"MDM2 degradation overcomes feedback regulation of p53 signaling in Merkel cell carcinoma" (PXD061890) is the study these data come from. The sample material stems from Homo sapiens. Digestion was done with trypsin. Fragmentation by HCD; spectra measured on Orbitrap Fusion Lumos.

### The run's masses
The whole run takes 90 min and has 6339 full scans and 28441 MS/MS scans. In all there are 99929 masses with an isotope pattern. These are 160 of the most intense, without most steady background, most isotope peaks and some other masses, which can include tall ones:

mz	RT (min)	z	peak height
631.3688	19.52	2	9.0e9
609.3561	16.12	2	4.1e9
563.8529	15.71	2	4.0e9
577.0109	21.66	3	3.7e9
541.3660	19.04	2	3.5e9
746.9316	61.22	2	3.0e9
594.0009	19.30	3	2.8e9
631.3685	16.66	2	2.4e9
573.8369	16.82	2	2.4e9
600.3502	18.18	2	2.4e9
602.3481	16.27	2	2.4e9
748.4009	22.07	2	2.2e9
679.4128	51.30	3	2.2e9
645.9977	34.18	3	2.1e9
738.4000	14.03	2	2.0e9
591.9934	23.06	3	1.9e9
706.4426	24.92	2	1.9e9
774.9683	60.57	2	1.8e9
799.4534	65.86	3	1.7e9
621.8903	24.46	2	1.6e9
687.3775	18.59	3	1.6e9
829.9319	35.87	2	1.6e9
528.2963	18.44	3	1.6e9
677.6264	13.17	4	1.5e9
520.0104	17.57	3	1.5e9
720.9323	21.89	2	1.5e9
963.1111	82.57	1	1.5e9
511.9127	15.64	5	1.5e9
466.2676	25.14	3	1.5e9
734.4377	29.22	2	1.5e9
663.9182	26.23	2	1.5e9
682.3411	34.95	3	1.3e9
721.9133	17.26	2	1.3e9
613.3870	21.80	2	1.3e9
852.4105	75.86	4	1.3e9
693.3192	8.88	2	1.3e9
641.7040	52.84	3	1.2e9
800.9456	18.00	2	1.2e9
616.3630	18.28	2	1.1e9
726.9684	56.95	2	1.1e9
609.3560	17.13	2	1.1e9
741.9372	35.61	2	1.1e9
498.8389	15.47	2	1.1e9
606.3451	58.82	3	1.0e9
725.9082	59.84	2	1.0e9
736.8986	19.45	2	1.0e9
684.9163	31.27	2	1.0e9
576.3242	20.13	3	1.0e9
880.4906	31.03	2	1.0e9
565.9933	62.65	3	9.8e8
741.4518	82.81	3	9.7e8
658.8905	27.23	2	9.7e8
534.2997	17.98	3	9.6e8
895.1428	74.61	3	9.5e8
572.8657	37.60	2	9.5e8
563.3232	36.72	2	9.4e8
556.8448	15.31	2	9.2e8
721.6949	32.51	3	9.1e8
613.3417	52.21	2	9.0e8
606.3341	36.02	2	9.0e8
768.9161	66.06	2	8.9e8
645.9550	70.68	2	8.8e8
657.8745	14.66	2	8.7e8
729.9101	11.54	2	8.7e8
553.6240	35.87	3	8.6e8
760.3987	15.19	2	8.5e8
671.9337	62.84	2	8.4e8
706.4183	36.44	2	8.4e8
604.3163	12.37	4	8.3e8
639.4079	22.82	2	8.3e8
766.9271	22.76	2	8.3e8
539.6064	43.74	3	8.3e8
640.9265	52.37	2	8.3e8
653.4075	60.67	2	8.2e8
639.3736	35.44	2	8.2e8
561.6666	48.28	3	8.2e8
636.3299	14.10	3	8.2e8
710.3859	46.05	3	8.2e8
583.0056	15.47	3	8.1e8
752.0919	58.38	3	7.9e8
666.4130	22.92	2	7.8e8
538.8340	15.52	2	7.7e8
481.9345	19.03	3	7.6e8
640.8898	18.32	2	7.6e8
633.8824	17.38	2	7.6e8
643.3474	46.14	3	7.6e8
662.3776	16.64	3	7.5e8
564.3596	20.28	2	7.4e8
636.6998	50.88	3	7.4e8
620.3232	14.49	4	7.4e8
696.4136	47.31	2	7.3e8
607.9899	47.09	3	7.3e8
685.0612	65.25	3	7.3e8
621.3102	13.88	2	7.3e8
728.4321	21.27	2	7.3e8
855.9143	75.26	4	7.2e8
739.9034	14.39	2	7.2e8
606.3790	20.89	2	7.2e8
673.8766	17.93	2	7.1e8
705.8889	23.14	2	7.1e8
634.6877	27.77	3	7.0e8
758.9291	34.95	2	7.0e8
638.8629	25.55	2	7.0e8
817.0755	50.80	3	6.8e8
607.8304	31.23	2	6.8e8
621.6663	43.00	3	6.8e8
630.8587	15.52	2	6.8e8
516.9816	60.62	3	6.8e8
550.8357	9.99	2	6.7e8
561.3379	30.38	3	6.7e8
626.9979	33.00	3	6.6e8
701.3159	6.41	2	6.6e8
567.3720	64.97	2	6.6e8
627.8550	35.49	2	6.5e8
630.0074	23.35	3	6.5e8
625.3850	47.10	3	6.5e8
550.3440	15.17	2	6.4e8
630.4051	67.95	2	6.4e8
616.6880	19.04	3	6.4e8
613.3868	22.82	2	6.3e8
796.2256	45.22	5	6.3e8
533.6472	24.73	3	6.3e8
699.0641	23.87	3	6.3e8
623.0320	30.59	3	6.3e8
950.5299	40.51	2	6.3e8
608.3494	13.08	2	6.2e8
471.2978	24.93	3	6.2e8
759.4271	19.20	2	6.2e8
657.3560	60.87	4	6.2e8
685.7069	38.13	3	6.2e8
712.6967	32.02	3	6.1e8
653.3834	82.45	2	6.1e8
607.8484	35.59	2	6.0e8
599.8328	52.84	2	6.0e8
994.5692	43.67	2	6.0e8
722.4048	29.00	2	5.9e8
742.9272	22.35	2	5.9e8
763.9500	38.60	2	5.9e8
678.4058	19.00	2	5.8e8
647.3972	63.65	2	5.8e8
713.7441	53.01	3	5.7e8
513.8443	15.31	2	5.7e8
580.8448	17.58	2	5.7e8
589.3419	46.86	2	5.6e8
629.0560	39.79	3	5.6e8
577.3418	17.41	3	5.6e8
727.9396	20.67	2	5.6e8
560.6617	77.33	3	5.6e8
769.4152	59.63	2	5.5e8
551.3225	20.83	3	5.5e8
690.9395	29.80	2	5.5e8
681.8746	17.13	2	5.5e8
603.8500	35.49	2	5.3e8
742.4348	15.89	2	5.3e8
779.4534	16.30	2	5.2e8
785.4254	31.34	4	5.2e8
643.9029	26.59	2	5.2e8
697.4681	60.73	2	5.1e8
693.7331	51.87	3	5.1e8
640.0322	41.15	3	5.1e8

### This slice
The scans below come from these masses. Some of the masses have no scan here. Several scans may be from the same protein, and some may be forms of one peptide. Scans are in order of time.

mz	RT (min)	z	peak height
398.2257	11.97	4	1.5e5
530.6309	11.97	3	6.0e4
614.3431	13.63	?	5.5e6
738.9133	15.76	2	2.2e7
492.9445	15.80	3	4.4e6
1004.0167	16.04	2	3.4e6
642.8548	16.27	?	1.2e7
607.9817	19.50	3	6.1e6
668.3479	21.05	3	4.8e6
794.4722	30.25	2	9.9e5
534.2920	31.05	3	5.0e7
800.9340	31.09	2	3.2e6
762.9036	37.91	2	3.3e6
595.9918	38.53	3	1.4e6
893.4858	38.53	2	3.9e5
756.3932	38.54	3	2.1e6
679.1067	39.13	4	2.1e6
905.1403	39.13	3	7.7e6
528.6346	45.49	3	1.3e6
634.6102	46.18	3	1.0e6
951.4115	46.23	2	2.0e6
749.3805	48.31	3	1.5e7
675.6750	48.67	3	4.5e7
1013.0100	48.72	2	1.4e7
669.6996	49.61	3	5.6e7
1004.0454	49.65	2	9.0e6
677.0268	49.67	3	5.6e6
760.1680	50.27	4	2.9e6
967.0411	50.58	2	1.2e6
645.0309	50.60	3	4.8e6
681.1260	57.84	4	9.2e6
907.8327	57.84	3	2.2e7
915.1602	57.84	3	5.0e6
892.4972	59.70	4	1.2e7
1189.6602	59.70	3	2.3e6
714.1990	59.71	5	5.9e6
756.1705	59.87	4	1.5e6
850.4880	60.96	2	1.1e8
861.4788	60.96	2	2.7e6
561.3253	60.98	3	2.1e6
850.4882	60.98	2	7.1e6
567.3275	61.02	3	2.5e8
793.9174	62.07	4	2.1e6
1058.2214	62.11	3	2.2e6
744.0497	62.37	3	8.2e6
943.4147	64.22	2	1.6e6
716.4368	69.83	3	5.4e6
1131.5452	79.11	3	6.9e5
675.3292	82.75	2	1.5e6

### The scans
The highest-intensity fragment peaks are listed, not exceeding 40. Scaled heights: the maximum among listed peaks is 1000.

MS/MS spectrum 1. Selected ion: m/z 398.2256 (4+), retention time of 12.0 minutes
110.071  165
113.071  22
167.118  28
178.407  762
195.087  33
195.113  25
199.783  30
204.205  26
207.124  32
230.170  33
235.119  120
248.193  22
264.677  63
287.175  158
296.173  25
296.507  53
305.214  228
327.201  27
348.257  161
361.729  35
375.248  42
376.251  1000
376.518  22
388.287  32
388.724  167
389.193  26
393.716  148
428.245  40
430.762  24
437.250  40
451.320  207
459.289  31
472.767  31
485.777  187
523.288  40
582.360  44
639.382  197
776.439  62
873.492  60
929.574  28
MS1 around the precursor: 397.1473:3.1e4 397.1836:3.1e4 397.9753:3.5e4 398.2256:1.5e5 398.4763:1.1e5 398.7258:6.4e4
Putative peptide: (tmtpro)-AM(ox)PPPHGMK(tmtpro), probability 99%
Peaks accounted for: 376.251 -> b1; 305.214 -> whole tag; 451.320 -> y1; 639.382 -> y3; 485.777 -> y6++; 388.724 -> y4++; 110.071 -> imm(H); 348.257 -> a1; 235.119 -> internal PH; 776.439 -> y4; 873.492 -> y5; 582.360 -> y2; 437.250 -> y5++; 523.288 -> b2; 195.087 -> internal HG; 207.124 -> internal PH-CO; 459.289 -> b2-CH4SO; 167.118 -> internal PP-CO; 389.193 -> internal PPHG; 195.113 -> internal PP

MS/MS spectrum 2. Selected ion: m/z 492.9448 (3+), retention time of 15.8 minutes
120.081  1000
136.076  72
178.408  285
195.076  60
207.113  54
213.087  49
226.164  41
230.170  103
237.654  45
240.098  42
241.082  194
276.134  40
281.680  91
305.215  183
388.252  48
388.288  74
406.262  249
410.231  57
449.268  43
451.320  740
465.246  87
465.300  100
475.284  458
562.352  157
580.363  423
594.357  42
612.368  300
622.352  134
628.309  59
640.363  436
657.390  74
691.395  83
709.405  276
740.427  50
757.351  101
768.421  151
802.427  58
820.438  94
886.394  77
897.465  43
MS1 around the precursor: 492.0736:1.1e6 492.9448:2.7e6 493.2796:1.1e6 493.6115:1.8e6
Putative peptide: (tmtpro)-TSFQEEK(tmtpro), probability 98%
Peaks accounted for: 120.081 -> imm(F); 451.320 -> y1; 475.284 -> b2-H2O; 640.363 -> b3; 580.363 -> y2; 612.368 -> a3; 709.405 -> y3; 406.262 -> b1; 305.215 -> whole tag; 562.352 -> y2-H2O; 768.421 -> b4; 622.352 -> b3-H2O; 465.300 -> a2; 820.438 -> y4-NH3; 281.680 -> y2-H2O++; 691.395 -> y3-H2O; 410.231 -> y4-H2O++; 740.427 -> a4; 897.465 -> b5; 226.164 -> y1++; 276.134 -> internal FQ

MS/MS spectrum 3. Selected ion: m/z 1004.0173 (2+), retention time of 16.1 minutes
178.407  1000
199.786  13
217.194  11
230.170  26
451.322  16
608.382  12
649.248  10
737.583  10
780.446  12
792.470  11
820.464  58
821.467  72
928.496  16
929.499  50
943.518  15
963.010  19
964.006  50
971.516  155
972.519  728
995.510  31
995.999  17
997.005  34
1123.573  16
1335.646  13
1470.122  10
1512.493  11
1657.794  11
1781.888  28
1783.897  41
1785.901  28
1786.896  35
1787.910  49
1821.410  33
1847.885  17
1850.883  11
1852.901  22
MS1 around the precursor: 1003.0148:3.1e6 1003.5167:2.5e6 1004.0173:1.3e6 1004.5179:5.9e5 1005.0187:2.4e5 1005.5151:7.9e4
Putative peptide: no confident match

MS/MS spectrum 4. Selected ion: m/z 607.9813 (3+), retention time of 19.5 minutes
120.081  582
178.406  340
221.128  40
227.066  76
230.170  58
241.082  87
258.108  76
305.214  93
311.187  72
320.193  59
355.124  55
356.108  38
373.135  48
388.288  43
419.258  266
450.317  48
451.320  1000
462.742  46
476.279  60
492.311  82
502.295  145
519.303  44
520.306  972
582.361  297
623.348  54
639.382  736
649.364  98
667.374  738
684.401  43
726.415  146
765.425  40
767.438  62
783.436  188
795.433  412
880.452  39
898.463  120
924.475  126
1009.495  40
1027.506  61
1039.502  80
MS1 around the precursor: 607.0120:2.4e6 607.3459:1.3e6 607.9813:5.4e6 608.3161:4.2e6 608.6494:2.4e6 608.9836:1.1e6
Putative peptide: (tmtpro)-NTFQEDGSGMK(tmtpro), probability 99%
Peaks accounted for: 451.320 -> y1; 520.306 -> b2; 667.374 -> b3; 639.382 -> y3; 120.081 -> imm(F); 795.433 -> b4; 582.361 -> y2; 419.258 -> b1; 783.436 -> y5; 726.415 -> y4; 502.295 -> b2-H2O; 924.475 -> b5; 898.463 -> y6; 649.364 -> b3-H2O; 305.214 -> whole tag; 492.311 -> a2; 1039.502 -> b6; 258.108 -> internal QE; 767.438 -> a4; 1027.506 -> y7; 320.193 -> y3++; 355.124 -> internal QED-H2O; 373.135 -> internal QED; 1009.495 -> y7-H2O; 765.425 -> y5-H2O; 880.452 -> y6-H2O

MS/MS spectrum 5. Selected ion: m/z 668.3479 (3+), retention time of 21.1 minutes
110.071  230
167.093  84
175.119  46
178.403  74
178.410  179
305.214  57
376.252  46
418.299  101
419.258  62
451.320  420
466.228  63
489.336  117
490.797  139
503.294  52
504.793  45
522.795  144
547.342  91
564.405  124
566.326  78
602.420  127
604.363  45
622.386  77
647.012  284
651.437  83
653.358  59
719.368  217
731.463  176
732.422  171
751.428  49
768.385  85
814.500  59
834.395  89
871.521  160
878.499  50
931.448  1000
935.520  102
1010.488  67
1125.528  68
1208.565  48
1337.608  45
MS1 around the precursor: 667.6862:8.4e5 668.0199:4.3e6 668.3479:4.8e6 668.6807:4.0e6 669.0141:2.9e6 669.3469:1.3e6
Putative peptide: (tmtpro)-ALLEM(ox)GHPDSEQISR, probability 99%
Peaks accounted for: 931.448 -> y8; 647.012 -> p-CH4SO+++; 110.071 -> imm(H); 719.368 -> y6; 731.463 -> b4; 871.521 -> b6-CH4SO; 602.420 -> b3; 489.336 -> b2; 935.520 -> b6; 834.395 -> y7; 1125.528 -> y10; 466.228 -> y8++; 814.500 -> b5-CH4SO; 305.214 -> whole tag; 503.294 -> y4; 878.499 -> b5; 1208.565 -> y11-CH4SO; 175.119 -> y1; 376.252 -> b1; 1337.608 -> y12-CH4SO

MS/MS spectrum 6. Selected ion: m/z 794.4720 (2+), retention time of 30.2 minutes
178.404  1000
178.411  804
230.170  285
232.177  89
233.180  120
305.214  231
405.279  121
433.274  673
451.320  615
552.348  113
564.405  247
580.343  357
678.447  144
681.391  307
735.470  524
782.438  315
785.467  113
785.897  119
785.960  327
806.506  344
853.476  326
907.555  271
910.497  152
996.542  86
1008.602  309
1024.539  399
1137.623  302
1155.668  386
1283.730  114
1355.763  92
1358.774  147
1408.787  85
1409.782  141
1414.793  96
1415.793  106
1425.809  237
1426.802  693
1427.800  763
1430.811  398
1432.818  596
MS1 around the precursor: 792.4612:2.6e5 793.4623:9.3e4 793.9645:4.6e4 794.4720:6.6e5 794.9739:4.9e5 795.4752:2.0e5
Putative peptide: (tmtpro)-QFTTAGNLK(tmtpro), probability 99%
Peaks accounted for: 433.274 -> b1; 451.320 -> y1; 735.470 -> y4; 1024.539 -> b7; 1155.668 -> y8; 580.343 -> b2; 806.506 -> y5; 785.960 -> p-NH3++; 853.476 -> b5; 782.438 -> b4; 1008.602 -> y7; 681.391 -> b3; 1137.623 -> b8; 907.555 -> y6; 564.405 -> y2; 305.214 -> whole tag; 910.497 -> b6; 678.447 -> y3; 405.279 -> a1; 552.348 -> a2; 785.467 -> p-H2O++; 996.542 -> a7

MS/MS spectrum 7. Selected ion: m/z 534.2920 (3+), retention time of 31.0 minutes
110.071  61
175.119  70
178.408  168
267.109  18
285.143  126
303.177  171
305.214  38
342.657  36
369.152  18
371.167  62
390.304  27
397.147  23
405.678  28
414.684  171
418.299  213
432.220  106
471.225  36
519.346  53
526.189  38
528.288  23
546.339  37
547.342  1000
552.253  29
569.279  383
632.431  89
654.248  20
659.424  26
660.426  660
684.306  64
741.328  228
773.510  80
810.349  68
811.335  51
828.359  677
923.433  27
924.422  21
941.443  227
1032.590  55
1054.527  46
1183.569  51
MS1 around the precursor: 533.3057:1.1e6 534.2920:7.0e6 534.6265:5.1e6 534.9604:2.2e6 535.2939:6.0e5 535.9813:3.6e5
Putative peptide: (tmtpro)-LEILSGDHEQR, probability 99%
Peaks accounted for: 547.342 -> b2; 828.359 -> y7; 660.426 -> b3; 569.279 -> y4; 741.328 -> y6; 941.443 -> y8; 418.299 -> b1; 414.684 -> y7++; 303.177 -> y2; 285.143 -> y4++; 432.220 -> y3; 632.431 -> a3; 773.510 -> b4; 175.119 -> y1; 810.349 -> y7-H2O; 684.306 -> y5; 371.167 -> y6++; 110.071 -> imm(H); 1032.590 -> b7; 519.346 -> a2; 1183.569 -> y10; 811.335 -> y7-NH3; 1054.527 -> y9; 305.214 -> whole tag; 471.225 -> y8++; 342.657 -> y5++; 552.253 -> y4-NH3; 405.678 -> y7-H2O++; 390.304 -> a1; 923.433 -> y8-H2O; 528.288 -> p-H2O+++; 397.147 -> internal SGDH; 924.422 -> y8-NH3; 267.109 -> internal HE

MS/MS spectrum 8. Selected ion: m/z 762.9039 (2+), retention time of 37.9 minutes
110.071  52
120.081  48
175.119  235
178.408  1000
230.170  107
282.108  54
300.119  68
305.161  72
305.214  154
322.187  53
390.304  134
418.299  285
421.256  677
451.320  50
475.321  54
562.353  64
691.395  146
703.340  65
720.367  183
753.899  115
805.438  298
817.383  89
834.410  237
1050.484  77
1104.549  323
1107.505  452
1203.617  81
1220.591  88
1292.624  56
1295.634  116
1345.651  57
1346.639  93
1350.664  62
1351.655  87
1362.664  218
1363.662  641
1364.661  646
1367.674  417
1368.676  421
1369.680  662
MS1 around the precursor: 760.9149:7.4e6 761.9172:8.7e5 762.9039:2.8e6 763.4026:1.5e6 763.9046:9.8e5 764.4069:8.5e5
Putative peptide: (tmtpro)-IGSENPSDVFR, probability 99%
Peaks accounted for: 421.256 -> y3; 1107.505 -> y10; 1104.549 -> b8; 805.438 -> b5; 418.299 -> b1; 834.410 -> y7; 175.119 -> y1; 720.367 -> y6; 305.214 -> whole tag; 691.395 -> b4; 390.304 -> a1; 753.899 -> p-H2O++; 817.383 -> y7-NH3; 1203.617 -> b9; 1050.484 -> y9; 305.161 -> y2-NH3; 300.119 -> internal PSD; 703.340 -> y6-NH3; 562.353 -> b3; 282.108 -> internal PSD-H2O; 475.321 -> b2; 322.187 -> y2; 120.081 -> imm(F)

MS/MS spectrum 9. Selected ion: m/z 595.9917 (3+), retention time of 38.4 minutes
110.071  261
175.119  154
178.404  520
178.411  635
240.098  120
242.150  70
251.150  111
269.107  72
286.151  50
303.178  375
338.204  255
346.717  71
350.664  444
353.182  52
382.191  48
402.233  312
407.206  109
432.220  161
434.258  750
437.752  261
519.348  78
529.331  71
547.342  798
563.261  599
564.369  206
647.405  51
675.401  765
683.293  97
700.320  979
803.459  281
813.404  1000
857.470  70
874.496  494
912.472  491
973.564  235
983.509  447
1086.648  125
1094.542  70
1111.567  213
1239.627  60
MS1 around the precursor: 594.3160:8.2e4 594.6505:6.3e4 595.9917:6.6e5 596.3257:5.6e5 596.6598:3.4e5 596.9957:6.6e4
Putative peptide: (tmtpro)-ELQQAVLHMEQR, probability 99%
Peaks accounted for: 813.404 -> y6; 700.320 -> y5; 547.342 -> b2; 675.401 -> b3; 434.258 -> b1; 563.261 -> y4; 874.496 -> b5; 912.472 -> y7; 983.509 -> y8; 350.664 -> y5++; 303.178 -> y2; 803.459 -> b4; 110.071 -> imm(H); 973.564 -> b6; 1111.567 -> y9; 432.220 -> y3; 175.119 -> y1; 1086.648 -> b7; 251.150 -> internal LH; 407.206 -> y6++; 683.293 -> y5-NH3; 519.348 -> a2; 269.107 -> internal HM; 529.331 -> b2-H2O; 242.150 -> internal LQ; 857.470 -> b5-NH3; 1094.542 -> y9-NH3; 1239.627 -> y10; 647.405 -> a3; 286.151 -> y2-NH3; 382.191 -> internal LHM

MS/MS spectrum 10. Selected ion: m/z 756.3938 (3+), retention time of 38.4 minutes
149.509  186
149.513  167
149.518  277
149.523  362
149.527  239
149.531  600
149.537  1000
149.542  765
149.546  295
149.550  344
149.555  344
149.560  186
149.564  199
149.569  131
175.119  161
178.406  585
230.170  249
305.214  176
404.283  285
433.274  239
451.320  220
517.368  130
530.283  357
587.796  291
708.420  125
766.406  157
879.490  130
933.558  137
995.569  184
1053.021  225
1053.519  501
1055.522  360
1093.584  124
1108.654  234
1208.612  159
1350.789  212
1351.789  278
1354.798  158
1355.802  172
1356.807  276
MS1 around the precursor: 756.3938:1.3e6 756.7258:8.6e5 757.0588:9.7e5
Putative peptide: (tmtpro)-QFEGLVDDC(cam)EYK(tmtpro)R, probability 90%
Peaks accounted for: 530.283 -> y5++; 587.796 -> y6++; 433.274 -> b1; 305.214 -> whole tag; 175.119 -> y1; 1208.612 -> b8; 766.406 -> b4; 879.490 -> b5; 1093.584 -> b7

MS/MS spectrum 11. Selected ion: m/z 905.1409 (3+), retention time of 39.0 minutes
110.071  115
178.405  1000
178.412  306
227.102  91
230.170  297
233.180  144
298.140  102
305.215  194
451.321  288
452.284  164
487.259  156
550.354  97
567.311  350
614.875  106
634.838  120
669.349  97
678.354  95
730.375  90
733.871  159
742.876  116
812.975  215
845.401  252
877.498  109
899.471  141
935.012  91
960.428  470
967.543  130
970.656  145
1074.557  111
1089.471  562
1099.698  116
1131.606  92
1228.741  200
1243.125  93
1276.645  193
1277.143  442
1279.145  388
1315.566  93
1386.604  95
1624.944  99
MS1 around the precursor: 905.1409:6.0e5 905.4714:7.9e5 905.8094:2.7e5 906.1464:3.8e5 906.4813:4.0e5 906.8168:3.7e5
Putative peptide: (tmtpro)-FDYDDEPEAVEESK(tmtpro)K(tmtpro), probability 99%
Peaks accounted for: 1089.471 -> b6; 960.428 -> b5; 567.311 -> b2; 451.321 -> y1; 845.401 -> b4; 812.975 -> y9++; 1228.741 -> y5; 305.215 -> whole tag; 452.284 -> b1; 970.656 -> y3; 899.471 -> p-NH3+++; 1099.698 -> y4; 877.498 -> y10++; 614.875 -> y5++; 298.140 -> internal PEA; 1624.944 -> y9; 550.354 -> y4++; 1386.604 -> b9; 1315.566 -> b8; 227.102 -> internal EP; 935.012 -> y11++; 730.375 -> b3

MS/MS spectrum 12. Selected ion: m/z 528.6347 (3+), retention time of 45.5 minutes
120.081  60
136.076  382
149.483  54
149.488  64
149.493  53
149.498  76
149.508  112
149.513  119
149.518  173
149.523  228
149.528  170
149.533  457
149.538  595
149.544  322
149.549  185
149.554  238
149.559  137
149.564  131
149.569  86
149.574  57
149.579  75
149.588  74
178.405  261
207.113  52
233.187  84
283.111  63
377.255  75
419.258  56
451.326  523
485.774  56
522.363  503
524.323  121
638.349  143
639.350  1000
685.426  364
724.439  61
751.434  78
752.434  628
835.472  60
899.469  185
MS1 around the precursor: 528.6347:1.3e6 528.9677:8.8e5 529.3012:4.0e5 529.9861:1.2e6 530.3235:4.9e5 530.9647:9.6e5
Putative peptide: none found

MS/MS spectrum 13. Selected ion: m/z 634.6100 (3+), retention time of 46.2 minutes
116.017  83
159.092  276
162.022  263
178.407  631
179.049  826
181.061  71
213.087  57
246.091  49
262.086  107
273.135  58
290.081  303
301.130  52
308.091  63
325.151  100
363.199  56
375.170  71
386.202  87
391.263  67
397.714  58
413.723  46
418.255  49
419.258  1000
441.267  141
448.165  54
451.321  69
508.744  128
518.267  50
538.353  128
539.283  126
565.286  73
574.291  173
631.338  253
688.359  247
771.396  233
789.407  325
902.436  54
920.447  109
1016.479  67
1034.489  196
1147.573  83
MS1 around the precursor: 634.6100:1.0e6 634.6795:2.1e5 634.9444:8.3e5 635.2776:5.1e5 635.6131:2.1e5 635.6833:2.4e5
Putative peptide: (tmtpro)-NPDGTMNLM(ox)NWEC(cam), probability 90%; alternatively (tmtpro)-NPDGTMNLMNW(ox)EC(cam), probability 10%
These differ only in where the modification sits.
Peaks accounted for (best match): 419.258 -> b1; 179.049 -> y1; 789.407 -> b5; 290.081 -> y2-H2O; 159.092 -> imm(W); 631.338 -> b3; 688.359 -> b4; 771.396 -> b5-H2O; 1034.489 -> b7; 920.447 -> b6; 262.086 -> internal M(ox)N; 1147.573 -> b8; 375.170 -> internal NLM(ox); 391.263 -> a1; 1016.479 -> b7-H2O; 308.091 -> y2; 273.135 -> internal NW-CO; 213.087 -> internal PD; 448.165 -> internal M(ox)NW; 902.436 -> b6-H2O; 301.130 -> internal NW; 246.091 -> internal MN

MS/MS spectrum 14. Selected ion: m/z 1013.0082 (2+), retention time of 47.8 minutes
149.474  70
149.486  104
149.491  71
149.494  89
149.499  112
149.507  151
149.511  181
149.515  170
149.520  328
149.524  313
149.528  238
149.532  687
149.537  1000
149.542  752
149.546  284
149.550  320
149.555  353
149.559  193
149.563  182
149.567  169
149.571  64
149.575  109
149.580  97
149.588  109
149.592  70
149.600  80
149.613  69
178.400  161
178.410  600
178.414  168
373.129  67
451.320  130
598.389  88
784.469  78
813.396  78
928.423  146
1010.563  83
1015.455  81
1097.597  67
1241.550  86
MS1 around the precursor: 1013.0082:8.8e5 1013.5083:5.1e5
Putative peptide: (tmtpro)-TYEDDSPEWFK(tmtpro), probability 90%
Peaks accounted for: 928.423 -> b5; 451.320 -> y1; 598.389 -> y2; 1241.550 -> b8; 1010.563 -> y5; 1015.455 -> b6; 784.469 -> y3; 813.396 -> b4; 1097.597 -> y6

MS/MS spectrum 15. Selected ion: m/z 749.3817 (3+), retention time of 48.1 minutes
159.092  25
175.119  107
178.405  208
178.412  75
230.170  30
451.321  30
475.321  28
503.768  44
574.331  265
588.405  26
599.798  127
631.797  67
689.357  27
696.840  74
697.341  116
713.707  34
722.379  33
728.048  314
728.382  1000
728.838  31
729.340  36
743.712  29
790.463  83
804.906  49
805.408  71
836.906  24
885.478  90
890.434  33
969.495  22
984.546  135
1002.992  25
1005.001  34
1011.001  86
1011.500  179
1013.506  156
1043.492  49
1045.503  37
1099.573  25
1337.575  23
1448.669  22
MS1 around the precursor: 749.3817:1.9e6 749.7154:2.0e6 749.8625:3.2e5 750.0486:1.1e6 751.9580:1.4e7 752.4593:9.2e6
Putative peptide: (tmtpro)-GLLSDSM(ox)TDVPVDTGVAAR with a sodium ion in place of a proton (+21.982 Da); the site is not settled, probability 40%
Peaks accounted for: 728.048 -> p-CH4SO+++; 574.331 -> y6; 984.546 -> y10; 697.341 -> y14-CH4SO++ 13C; 175.119 -> y1; 885.478 -> y9; 790.463 -> b5; 696.840 -> y14-CH4SO++; 729.340 -> y14++ 13C; 728.838 -> y14++; 743.712 -> p-NH3+++; 475.321 -> b2; 689.357 -> y7; 588.405 -> b3

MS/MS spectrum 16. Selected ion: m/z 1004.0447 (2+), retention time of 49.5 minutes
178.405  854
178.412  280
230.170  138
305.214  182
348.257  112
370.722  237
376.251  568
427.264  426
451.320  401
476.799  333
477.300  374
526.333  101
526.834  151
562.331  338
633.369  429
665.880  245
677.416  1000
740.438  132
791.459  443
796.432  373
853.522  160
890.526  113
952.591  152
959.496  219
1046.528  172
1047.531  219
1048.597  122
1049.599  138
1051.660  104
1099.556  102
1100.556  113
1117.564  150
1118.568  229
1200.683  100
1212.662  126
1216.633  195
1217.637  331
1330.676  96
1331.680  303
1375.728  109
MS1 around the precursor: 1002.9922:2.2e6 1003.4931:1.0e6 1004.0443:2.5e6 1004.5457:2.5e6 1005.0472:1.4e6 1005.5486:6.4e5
Putative peptide: (tmtpro)-AWAYYSAVNPEK(tmtpro), probability 99%
Peaks accounted for: 677.416 -> y3; 376.251 -> b1; 791.459 -> y4; 633.369 -> b3; 451.320 -> y1; 796.432 -> b4; 562.331 -> b2; 1047.531 -> b6 13C; 959.496 -> b5; 1216.633 -> b8; 305.214 -> whole tag; 1046.528 -> b6; 1117.564 -> b7; 1049.599 -> y7 13C; 1048.597 -> y7; 890.526 -> y5; 1100.556 -> b7-H2O 13C; 348.257 -> a1; 1099.556 -> b7-H2O; 1330.676 -> b9

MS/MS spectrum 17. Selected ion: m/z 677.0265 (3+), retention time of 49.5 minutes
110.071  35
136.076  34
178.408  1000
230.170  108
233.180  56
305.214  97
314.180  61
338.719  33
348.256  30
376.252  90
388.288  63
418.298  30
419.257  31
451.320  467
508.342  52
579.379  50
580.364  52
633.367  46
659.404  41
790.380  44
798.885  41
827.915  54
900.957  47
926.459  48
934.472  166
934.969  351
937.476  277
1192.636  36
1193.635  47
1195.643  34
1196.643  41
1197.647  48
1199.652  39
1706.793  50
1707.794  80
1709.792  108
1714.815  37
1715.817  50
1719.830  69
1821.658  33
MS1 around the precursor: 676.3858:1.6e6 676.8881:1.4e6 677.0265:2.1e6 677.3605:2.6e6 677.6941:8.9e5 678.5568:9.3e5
Putative peptide: unknown

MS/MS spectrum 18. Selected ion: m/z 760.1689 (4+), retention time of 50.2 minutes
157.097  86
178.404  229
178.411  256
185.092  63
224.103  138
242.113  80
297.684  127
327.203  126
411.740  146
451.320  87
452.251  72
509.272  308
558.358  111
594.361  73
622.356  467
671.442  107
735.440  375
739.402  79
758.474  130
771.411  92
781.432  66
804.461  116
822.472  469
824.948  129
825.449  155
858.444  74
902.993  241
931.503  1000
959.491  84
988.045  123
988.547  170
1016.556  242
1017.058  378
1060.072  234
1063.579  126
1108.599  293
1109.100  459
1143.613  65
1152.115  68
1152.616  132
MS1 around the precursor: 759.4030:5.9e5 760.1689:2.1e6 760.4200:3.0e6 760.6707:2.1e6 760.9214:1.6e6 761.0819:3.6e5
Putative peptide: (tmtpro)-M(ox)GLLSPSGIGGVSPR(me2)HALTSPSLGGQGR, probability 85%
Peaks accounted for: 931.503 -> y19++; 822.472 -> b5; 622.356 -> b3; 1109.100 -> y23++ 13C; 1017.058 -> y21++ 13C; 735.440 -> b4; 509.272 -> b2; 1108.599 -> y23++; 1016.556 -> y21++; 902.993 -> y18++; 1060.072 -> y22++; 988.547 -> b7-H2O; 825.449 -> y16++ 13C; 224.103 -> internal PSG-H2O; 1152.616 -> y24++ 13C; 758.474 -> b5-CH4SO; 824.948 -> y16++; 327.203 -> internal IGGV; 1063.579 -> b8; 988.045 -> y20++; 804.461 -> b5-H2O; 558.358 -> b3-CH4SO; 671.442 -> b4-CH4SO; 771.411 -> y8; 157.097 -> internal GV; 959.491 -> y10; 242.113 -> internal PSG; 739.402 -> y23+++; 858.444 -> y9; 594.361 -> a3; 452.251 -> b1; 1152.115 -> y24++; 781.432 -> y15++; 1143.613 -> y12; 185.092 -> internal SP

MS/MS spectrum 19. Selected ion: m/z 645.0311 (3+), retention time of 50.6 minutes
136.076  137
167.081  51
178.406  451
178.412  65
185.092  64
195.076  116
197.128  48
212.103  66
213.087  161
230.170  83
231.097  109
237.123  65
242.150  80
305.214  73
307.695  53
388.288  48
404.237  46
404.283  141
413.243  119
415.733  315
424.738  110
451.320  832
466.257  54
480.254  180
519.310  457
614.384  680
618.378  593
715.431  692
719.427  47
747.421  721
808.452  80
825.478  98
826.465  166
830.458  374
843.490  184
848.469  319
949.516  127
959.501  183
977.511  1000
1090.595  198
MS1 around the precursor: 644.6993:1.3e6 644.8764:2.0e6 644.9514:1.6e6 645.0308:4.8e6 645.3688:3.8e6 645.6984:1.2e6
Putative peptide: (tmtpro)-VDVETELQTYK(tmtpro), probability 99%
Peaks accounted for: 977.511 -> b6; 451.320 -> y1; 747.421 -> b4; 715.431 -> y3; 614.384 -> y2; 618.378 -> b3; 519.310 -> b2; 830.458 -> b5-H2O; 848.469 -> b5; 1090.595 -> b7; 843.490 -> y4; 959.501 -> b6-H2O; 826.465 -> y4-NH3; 213.087 -> internal ET-H2O; 404.283 -> b1; 136.076 -> imm(Y); 949.516 -> a6; 413.243 -> y4-H2O++; 231.097 -> internal ET; 825.478 -> y4-H2O; 242.150 -> internal LQ; 305.214 -> whole tag; 307.695 -> y2++; 719.427 -> a4

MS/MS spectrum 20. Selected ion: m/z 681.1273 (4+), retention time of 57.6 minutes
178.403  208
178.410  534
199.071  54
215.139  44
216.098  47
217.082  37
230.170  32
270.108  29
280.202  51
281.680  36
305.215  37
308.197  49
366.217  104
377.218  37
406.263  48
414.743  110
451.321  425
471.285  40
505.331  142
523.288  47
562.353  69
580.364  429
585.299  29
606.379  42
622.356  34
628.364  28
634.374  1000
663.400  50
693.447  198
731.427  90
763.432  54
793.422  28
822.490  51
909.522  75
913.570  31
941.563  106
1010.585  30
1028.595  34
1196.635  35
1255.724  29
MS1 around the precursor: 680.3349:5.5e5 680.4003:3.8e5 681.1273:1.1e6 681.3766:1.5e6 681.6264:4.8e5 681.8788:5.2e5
Putative peptide: (tmtpro)-TVEPPISQVGNVDTASELEK(tmtpro), probability 99%
Peaks accounted for: 634.374 -> b3; 580.364 -> y2; 451.321 -> y1; 693.447 -> y3; 505.331 -> b2; 941.563 -> b6; 731.427 -> b4; 909.522 -> y5; 562.353 -> y2-H2O; 199.071 -> internal DT-H2O; 822.490 -> y4; 308.197 -> internal PPI; 406.263 -> b1; 216.098 -> internal SQ; 523.288 -> internal PPISQ; 606.379 -> a3; 305.215 -> whole tag; 217.082 -> internal DT; 281.680 -> y2-H2O++; 1196.635 -> y8; 622.356 -> internal PPISQV; 1028.595 -> b7; 913.570 -> a6; 1010.585 -> b7-H2O; 1255.724 -> b9

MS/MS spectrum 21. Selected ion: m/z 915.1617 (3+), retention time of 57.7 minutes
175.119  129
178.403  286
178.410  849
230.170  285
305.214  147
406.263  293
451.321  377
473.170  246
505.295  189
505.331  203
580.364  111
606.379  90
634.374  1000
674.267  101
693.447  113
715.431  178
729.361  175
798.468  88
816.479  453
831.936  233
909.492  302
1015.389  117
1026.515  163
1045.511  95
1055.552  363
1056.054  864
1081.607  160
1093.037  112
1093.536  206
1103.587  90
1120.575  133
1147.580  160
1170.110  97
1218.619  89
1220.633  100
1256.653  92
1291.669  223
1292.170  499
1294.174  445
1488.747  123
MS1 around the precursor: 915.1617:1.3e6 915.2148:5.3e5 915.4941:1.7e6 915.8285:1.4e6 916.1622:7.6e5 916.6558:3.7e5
Putative peptide: (tmtpro)-TVEPPISQVGNVDTASELEK(tmtpro), carrying a sodium ion in place of a proton (+21.982 Da) at an undetermined site, probability 40%
Peaks accounted for: 634.374 -> b3; 1056.054 -> y17++ 13C; 451.321 -> y1; 1055.552 -> y17++; 909.492 -> p-NH3+++; 406.263 -> b1; 505.331 -> b2; 1081.607 -> y7; 305.214 -> whole tag; 1488.747 -> y11; 693.447 -> y3; 580.364 -> y2; 606.379 -> a3; 1218.619 -> y8

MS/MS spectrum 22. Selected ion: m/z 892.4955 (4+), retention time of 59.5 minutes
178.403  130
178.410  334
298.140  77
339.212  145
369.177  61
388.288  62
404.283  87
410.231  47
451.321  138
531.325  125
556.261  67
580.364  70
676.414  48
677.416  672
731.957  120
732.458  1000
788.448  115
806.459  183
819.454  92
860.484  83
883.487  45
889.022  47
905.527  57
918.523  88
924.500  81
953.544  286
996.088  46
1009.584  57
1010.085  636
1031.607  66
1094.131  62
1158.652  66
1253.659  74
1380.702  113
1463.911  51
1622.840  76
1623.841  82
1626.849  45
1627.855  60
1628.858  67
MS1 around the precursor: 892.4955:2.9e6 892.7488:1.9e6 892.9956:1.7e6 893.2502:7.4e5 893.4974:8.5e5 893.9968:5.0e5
Putative peptide: (tmtpro)-GVSEAAVLK(tmtpro)PSEELPAEATSSVEPEK(tmtpro), probability 98%
Peaks accounted for: 732.458 -> b9++; 677.416 -> y3; 1010.085 -> b14++; 953.544 -> b13++; 806.459 -> y4; 339.212 -> y3++; 451.321 -> y1; 788.448 -> y4-H2O; 819.454 -> b6; 918.523 -> b7; 298.140 -> internal PAE; 580.364 -> y2; 556.261 -> internal PSEEL; 1158.652 -> b17++; 1031.607 -> b8; 1094.131 -> b16++; 369.177 -> internal PAEA; 905.527 -> y5; 1463.911 -> b9; 889.022 -> b12++
Likely interfering peptide: (tmtpro)-VYEIDITDASVVR, charge 2, m/z 892.49; its peaks: 531.325 -> y5; 860.484 -> y8; 924.500 -> b5; 1253.659 -> b8; 1380.702 -> y12

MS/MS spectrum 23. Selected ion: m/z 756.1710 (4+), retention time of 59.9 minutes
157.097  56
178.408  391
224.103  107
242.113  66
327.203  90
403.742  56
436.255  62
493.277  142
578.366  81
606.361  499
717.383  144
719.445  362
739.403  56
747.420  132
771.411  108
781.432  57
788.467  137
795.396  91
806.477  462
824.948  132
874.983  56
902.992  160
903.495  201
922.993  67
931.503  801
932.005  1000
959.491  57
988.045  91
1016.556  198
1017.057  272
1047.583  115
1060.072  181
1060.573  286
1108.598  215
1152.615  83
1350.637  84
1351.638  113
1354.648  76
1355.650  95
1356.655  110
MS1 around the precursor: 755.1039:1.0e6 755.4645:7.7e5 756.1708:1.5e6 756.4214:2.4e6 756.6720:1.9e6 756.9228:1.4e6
Against scan 18, the neutral mass is about 15.99 Da lighter. Recurring here: that scan's y16++, y18++, y19++, y20++, y21++, y22++, y23++ and y23+++. Moved by the same mass: scan 18's b1 to 436.255, b2 to 493.277, b3 to 606.361, b4 to 719.445, b5 to 806.477.
Putative peptide: (tmtpro)-MGLLSPSGIGGVSPR(me2)HALTSPSLGGQGR, probability 80%
Peaks accounted for: 932.005 -> y19++ 13C; 931.503 -> y19++; 606.361 -> b3; 806.477 -> b5; 719.445 -> b4; 1060.573 -> y22++ 13C; 1017.057 -> y21++ 13C; 1108.598 -> y23++; 903.495 -> y18++ 13C; 1016.556 -> y21++; 1060.072 -> y22++; 902.992 -> y18++; 493.277 -> b2; 788.467 -> b5-H2O; 824.948 -> y16++; 1047.583 -> b8; 771.411 -> y8; 224.103 -> internal PSG-H2O; 988.045 -> y20++; 327.203 -> internal IGGV; 578.366 -> a3; 922.993 -> y19-NH3++; 242.113 -> internal PSG; 436.255 -> b1; 959.491 -> y10; 781.432 -> y15++; 739.403 -> y23+++; 157.097 -> internal GV

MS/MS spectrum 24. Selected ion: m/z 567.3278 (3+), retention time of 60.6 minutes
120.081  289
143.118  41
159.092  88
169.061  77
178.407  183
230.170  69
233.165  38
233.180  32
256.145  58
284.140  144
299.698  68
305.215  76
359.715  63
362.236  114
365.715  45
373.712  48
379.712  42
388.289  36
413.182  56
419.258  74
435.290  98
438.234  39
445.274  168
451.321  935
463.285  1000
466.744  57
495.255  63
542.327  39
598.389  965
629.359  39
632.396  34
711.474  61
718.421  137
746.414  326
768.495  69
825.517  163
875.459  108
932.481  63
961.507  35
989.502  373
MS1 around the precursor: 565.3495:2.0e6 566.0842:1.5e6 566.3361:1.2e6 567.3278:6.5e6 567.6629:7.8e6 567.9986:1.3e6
Putative peptide: (tmtpro)-GTPWEGGLFK(tmtpro), probability 99%
Peaks accounted for: 463.285 -> b2; 598.389 -> y2; 451.321 -> y1; 989.502 -> b7; 746.414 -> b4; 120.081 -> imm(F); 445.274 -> b2-H2O; 825.517 -> y5; 284.140 -> internal PW; 718.421 -> a4; 362.236 -> b1; 875.459 -> b5; 435.290 -> a2; 159.092 -> imm(W); 305.215 -> whole tag; 768.495 -> y4; 299.698 -> y2++; 932.481 -> b6; 711.474 -> y3; 256.145 -> internal PW-CO; 413.182 -> internal PWE; 542.327 -> b3-H2O; 961.507 -> a7

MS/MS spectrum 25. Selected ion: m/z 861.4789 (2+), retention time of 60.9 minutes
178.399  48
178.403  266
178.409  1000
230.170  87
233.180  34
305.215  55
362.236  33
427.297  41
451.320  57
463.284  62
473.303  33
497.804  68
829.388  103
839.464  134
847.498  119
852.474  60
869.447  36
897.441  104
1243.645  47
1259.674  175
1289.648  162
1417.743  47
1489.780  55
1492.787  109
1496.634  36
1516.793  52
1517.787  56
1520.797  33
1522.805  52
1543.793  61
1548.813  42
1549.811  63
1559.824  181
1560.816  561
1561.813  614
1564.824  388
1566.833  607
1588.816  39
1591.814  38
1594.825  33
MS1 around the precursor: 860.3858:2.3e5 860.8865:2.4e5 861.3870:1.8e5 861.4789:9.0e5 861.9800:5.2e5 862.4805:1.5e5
Putative peptide: (tmtpro)-GTPWEGGLFK(tmtpro), carrying a sodium ion in place of a proton (+21.982 Da) at an undetermined site, probability 40%
Peaks accounted for: 1259.674 -> y8; 897.441 -> b5; 463.284 -> b2; 852.474 -> p-H2O++; 451.320 -> y1; 305.215 -> whole tag; 869.447 -> a5; 362.236 -> b1

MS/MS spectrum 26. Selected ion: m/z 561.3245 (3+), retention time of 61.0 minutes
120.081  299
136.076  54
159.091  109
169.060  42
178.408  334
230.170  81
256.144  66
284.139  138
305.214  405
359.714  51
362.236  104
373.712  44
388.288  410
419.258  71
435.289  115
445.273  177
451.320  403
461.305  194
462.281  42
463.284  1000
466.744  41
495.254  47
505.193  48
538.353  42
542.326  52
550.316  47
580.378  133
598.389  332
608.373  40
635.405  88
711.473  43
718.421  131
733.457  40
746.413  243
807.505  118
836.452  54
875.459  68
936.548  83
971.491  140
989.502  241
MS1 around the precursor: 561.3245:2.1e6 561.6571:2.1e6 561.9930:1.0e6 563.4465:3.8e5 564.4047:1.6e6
Putative peptide: unknown

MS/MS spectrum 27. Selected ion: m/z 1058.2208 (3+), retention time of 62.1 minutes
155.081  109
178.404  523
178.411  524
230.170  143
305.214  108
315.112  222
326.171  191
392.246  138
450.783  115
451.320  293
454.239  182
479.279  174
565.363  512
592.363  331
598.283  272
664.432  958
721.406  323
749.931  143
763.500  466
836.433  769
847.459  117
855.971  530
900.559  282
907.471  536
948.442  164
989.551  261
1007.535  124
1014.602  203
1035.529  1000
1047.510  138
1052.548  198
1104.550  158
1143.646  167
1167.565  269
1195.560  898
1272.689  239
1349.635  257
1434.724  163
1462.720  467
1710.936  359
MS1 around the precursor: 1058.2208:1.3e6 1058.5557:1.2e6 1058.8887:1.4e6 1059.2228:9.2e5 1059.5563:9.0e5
Putative peptide: (tmtpro)-SSIEDAQC(cam)PGLPDLIEENHVVNK(tmtpro), probability 99%
Peaks accounted for: 1035.529 -> b7; 664.432 -> y3; 1195.560 -> b8; 836.433 -> b5; 907.471 -> b6; 855.971 -> y12++; 565.363 -> y2; 1462.720 -> b11; 763.500 -> y4; 1710.936 -> y12; 592.363 -> b3; 721.406 -> b4; 451.320 -> y1; 900.559 -> y5; 1167.565 -> a8; 989.551 -> y15++; 1349.635 -> b10; 1272.689 -> y8; 315.112 -> internal C(cam)PG; 1014.602 -> y6; 1052.548 -> p-NH3+++; 326.171 -> internal LPD; 479.279 -> b2; 1143.646 -> y7; 1434.724 -> a11; 749.931 -> y10++; 392.246 -> b1; 1007.535 -> a7; 847.459 -> y12-NH3++; 450.783 -> y5++; 155.081 -> internal PG; 305.214 -> whole tag

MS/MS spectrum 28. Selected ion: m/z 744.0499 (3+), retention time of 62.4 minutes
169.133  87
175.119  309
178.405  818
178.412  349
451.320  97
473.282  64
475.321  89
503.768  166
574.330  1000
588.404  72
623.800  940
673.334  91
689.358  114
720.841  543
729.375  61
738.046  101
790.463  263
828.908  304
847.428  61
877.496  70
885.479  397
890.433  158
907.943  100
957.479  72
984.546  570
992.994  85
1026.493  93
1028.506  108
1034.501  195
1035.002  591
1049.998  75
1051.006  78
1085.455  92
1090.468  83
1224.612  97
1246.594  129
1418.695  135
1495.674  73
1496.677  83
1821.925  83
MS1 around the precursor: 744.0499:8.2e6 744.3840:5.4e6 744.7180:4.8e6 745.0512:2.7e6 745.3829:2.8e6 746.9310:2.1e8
Putative peptide: (tmtpro)-GLLSDSMTDVPVDTGVAAR plus a sodium ion in place of a proton (+21.982 Da), site not determined, probability 90%
Peaks accounted for: 574.330 -> y6; 984.546 -> y10; 720.841 -> y14++; 885.479 -> y9; 175.119 -> y1; 790.463 -> b5; 1246.594 -> b9; 689.358 -> y7; 738.046 -> p-H2O+++; 475.321 -> b2; 588.404 -> b3; 877.496 -> b6; 473.282 -> y5

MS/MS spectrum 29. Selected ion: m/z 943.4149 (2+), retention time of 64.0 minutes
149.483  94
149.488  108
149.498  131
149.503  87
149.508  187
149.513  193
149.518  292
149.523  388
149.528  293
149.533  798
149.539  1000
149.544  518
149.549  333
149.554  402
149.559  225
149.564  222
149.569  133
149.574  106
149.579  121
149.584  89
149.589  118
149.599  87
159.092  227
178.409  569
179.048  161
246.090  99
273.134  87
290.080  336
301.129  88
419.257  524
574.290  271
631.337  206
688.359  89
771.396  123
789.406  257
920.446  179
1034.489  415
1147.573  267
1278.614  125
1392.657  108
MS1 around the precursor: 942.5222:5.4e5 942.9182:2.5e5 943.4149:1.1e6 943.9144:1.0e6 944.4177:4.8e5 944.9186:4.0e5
Compared with scan 13, this peptide measures about 15.99 Da lighter. Recurring here: scan 13's b1, b3, b4, b5, b6, b7, b8 and y1.
Putative peptide: (tmtpro)-NPDGTMNLMNWEC(cam), probability 99%
Peaks accounted for: 419.257 -> b1; 1034.489 -> b7; 290.080 -> y2-H2O; 1147.573 -> b8; 789.406 -> b5; 159.092 -> imm(W); 631.337 -> b3; 920.446 -> b6; 179.048 -> y1; 1278.614 -> b9; 771.396 -> b5-H2O; 1392.657 -> b10; 688.359 -> b4

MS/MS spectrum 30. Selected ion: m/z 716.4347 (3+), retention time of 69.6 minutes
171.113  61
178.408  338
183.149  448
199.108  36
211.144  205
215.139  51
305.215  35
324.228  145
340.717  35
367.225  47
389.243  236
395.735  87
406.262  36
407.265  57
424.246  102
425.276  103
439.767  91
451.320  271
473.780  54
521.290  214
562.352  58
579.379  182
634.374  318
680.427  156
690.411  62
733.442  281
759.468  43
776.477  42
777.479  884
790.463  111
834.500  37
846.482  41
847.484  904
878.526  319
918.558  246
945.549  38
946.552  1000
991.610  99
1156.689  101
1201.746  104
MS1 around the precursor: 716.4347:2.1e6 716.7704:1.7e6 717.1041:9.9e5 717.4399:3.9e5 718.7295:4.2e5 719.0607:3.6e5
Putative peptide: (tmtpro)-TDIVGGVPIITPTQK(tmtpro), probability 99%
Peaks accounted for: 946.552 -> b7; 847.484 -> b6; 777.479 -> y4; 183.149 -> internal PI-CO; 878.526 -> y5; 634.374 -> b3; 733.442 -> b4; 451.320 -> y1; 918.558 -> a7; 389.243 -> y4++; 521.290 -> b2; 211.144 -> internal PI; 579.379 -> y2; 680.427 -> y3; 324.228 -> internal PII; 790.463 -> b5; 1201.746 -> y8; 425.276 -> internal PIIT; 1156.689 -> b9; 991.610 -> y6; 439.767 -> y5++; 171.113 -> internal TP-CO; 562.352 -> y2-NH3; 215.139 -> internal IT; 759.468 -> y4-H2O; 406.262 -> b1; 199.108 -> internal TP; 305.215 -> whole tag; 340.717 -> y3++

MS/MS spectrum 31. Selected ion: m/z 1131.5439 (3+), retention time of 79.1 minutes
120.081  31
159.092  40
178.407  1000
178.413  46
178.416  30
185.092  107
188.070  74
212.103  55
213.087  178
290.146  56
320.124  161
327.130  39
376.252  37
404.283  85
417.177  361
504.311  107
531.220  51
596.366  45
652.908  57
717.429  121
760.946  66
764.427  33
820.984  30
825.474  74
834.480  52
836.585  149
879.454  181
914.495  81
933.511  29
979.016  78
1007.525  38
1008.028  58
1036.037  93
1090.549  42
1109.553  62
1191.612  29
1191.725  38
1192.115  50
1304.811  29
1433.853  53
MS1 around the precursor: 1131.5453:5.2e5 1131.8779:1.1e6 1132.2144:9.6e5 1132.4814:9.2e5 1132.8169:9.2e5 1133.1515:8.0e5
Putative peptide: (tmtpro)-VK(tmtpro)PEELESFC(cam)EGGM(ox)LDSDTLNPDW, probability 99%
Peaks accounted for: 417.177 -> y3; 213.087 -> internal PD; 320.124 -> y2; 836.585 -> b2; 717.429 -> b7++; 185.092 -> internal PD-CO; 1036.037 -> b13++; 404.283 -> b1; 914.495 -> b10++; 979.016 -> b11++; 825.474 -> b9-H2O++; 760.946 -> b8++; 1109.553 -> b14++; 1008.028 -> b12++ 13C; 652.908 -> b6++; 212.103 -> internal NP; 1433.853 -> b7; 834.480 -> b9++; 531.220 -> y4; 596.366 -> b5++; 159.092 -> imm(W); 327.130 -> internal NPD; 1007.525 -> b12++; 1191.725 -> b5; 120.081 -> imm(F); 1304.811 -> b6

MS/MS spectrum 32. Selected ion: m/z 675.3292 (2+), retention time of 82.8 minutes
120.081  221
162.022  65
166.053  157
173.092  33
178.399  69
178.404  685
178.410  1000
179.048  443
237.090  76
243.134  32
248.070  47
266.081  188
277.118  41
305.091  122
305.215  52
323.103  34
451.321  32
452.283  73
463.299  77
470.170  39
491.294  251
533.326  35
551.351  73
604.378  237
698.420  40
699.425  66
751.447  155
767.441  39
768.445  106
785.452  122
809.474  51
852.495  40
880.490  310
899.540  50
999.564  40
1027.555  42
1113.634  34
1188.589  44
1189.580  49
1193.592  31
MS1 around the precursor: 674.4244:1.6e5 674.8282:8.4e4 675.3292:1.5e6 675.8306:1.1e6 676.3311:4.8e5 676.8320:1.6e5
Putative peptide: (tmtpro)-WIFEFGSC(cam), probability 99%
Peaks accounted for: 179.048 -> y1; 880.490 -> b4; 491.294 -> b1; 604.378 -> b2; 120.081 -> imm(F); 266.081 -> y2; 751.447 -> b3; 305.091 -> y3-H2O; 463.299 -> a1; 305.215 -> whole tag; 248.070 -> y2-H2O; 1027.555 -> b5; 277.118 -> internal FE; 852.495 -> a4; 999.564 -> a5; 470.170 -> y4; 323.103 -> y3

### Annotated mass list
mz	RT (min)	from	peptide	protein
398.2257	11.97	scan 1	(tmtpro)-AM(ox)PPPHGMK(tmtpro)	SCAF4
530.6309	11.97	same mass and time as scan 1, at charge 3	(tmtpro)-AM(ox)PPPHGMK(tmtpro)	SCAF4
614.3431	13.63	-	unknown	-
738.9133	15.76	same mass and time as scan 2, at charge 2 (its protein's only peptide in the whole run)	(tmtpro)-TSFQEEK(tmtpro)	TMEM179 (rests on one peptide)
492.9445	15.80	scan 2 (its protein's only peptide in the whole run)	(tmtpro)-TSFQEEK(tmtpro)	TMEM179 (rests on one peptide)
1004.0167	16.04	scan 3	unknown	-
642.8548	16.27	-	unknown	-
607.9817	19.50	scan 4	(tmtpro)-NTFQEDGSGMK(tmtpro)	SAMD4B
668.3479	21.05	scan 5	(tmtpro)-ALLEM(ox)GHPDSEQISR	SPTBN4
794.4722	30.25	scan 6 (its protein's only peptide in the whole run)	(tmtpro)-QFTTAGNLK(tmtpro)	ZNF410 (rests on one peptide)
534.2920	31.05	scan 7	(tmtpro)-LEILSGDHEQR	LARP7
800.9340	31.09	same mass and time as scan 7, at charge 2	(tmtpro)-LEILSGDHEQR	LARP7
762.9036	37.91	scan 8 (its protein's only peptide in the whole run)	(tmtpro)-IGSENPSDVFR	USP13 (rests on one peptide)
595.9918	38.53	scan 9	(tmtpro)-ELQQAVLHMEQR	NUCB1
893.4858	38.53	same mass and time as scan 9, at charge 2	(tmtpro)-ELQQAVLHMEQR	NUCB1
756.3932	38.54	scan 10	(tmtpro)-QFEGLVDDC(cam)EYK(tmtpro)R	DLGAP5
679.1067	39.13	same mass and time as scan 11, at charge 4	(tmtpro)-FDYDDEPEAVEESK(tmtpro)K(tmtpro)	SCAF4
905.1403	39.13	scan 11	(tmtpro)-FDYDDEPEAVEESK(tmtpro)K(tmtpro)	SCAF4
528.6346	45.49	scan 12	unknown	-
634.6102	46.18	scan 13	(tmtpro)-NPDGTMNLM(ox)NWEC(cam) (site uncertain)	UBE2I
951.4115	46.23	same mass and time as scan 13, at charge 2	(tmtpro)-NPDGTMNLM(ox)NWEC(cam) (site uncertain)	UBE2I
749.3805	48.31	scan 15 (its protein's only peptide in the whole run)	(tmtpro)-GLLSDSM(ox)TDVPVDTGVAAR + a sodium ion in place of a proton (+21.982 Da) (site open) (only a guess)	TPD52L2, if the peptide is right (rests on one peptide)
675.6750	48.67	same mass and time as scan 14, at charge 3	(tmtpro)-TYEDDSPEWFK(tmtpro)	F5
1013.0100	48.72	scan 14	(tmtpro)-TYEDDSPEWFK(tmtpro)	F5
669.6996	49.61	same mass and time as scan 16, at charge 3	(tmtpro)-AWAYYSAVNPEK(tmtpro)	F5
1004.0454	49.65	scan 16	(tmtpro)-AWAYYSAVNPEK(tmtpro)	F5
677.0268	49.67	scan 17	unknown	-
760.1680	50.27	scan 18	(tmtpro)-M(ox)GLLSPSGIGGVSPR(me2)HALTSPSLGGQGR	SAMD4B
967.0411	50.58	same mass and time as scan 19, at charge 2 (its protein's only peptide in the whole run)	(tmtpro)-VDVETELQTYK(tmtpro)	RUFY2 (rests on one peptide)
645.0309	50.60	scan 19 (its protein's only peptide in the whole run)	(tmtpro)-VDVETELQTYK(tmtpro)	RUFY2 (rests on one peptide)
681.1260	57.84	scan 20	(tmtpro)-TVEPPISQVGNVDTASELEK(tmtpro)	SCAF4
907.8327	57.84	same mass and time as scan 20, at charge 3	(tmtpro)-TVEPPISQVGNVDTASELEK(tmtpro)	SCAF4
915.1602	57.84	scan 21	(tmtpro)-TVEPPISQVGNVDTASELEK(tmtpro) and a sodium ion in place of a proton (+21.982 Da), position not fixed by the fragments (only a guess)	SCAF4, if the peptide is right
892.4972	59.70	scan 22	(tmtpro)-GVSEAAVLK(tmtpro)PSEELPAEATSSVEPEK(tmtpro)	SCAF4
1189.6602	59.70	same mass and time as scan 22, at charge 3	(tmtpro)-GVSEAAVLK(tmtpro)PSEELPAEATSSVEPEK(tmtpro)	SCAF4
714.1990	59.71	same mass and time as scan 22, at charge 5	(tmtpro)-GVSEAAVLK(tmtpro)PSEELPAEATSSVEPEK(tmtpro)	SCAF4
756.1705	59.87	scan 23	(tmtpro)-MGLLSPSGIGGVSPR(me2)HALTSPSLGGQGR (uncertain)	SAMD4B, if the peptide is right
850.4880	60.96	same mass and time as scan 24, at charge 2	(tmtpro)-GTPWEGGLFK(tmtpro)	UBE2I
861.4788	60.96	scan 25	(tmtpro)-GTPWEGGLFK(tmtpro) with a sodium ion in place of a proton (+21.982 Da) (unlocalised) (only a guess)	UBE2I, if the peptide is right
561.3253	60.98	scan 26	unknown	-
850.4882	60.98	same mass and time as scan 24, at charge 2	(tmtpro)-GTPWEGGLFK(tmtpro)	UBE2I
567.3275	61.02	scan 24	(tmtpro)-GTPWEGGLFK(tmtpro)	UBE2I
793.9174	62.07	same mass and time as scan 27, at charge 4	(tmtpro)-SSIEDAQC(cam)PGLPDLIEENHVVNK(tmtpro)	DLGAP5
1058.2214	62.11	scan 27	(tmtpro)-SSIEDAQC(cam)PGLPDLIEENHVVNK(tmtpro)	DLGAP5
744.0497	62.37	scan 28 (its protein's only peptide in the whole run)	(tmtpro)-GLLSDSMTDVPVDTGVAAR with a sodium ion in place of a proton (+21.982 Da) (unlocalised)	TPD52L2 (rests on one peptide)
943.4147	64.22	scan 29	(tmtpro)-NPDGTMNLMNWEC(cam)	UBE2I
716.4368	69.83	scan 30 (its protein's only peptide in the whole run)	(tmtpro)-TDIVGGVPIITPTQK(tmtpro)	PLEKHA1 (rests on one peptide)
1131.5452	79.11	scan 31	(tmtpro)-VK(tmtpro)PEELESFC(cam)EGGM(ox)LDSDTLNPDW	SCAF4
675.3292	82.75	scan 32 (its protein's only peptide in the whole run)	(tmtpro)-WIFEFGSC(cam)	KATNA1 (rests on one peptide)

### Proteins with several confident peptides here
- Scans 1, 11, 20, 22 and 31: 5 peptides of SR-related and CTD-associated factor 4 (SCAF4, O95104). These scans cover residues 265-279, 607-630, 898-906 and 1092-1137 of its 1147 residues. Scan 21 may belong here too.
- Scans 4 and 18: 2 peptides of Protein Smaug homolog 2 (SAMD4B, Q5PRF9). These scans cover residues 292-302 and 588-615 of its 694 residues. Scan 23 may belong here too.
- Scans 10 and 27: 2 peptides of Disks large-associated protein 5 (DLGAP5, Q15398). These scans cover residues 484-496 and 689-711 of its 846 residues.
- Scans 13, 24 and 29: 2 peptides of SUMO-conjugating enzyme UBC9 (UBE2I, P63279). These scans cover residues 31-43 and 50-59 of its 158 residues. Scan 25 may belong here too.
- Scans 14 and 16: 2 peptides of Coagulation factor V (F5, P12259). These scans cover residues 1685-1695 and 1727-1738 of its 2224 residues.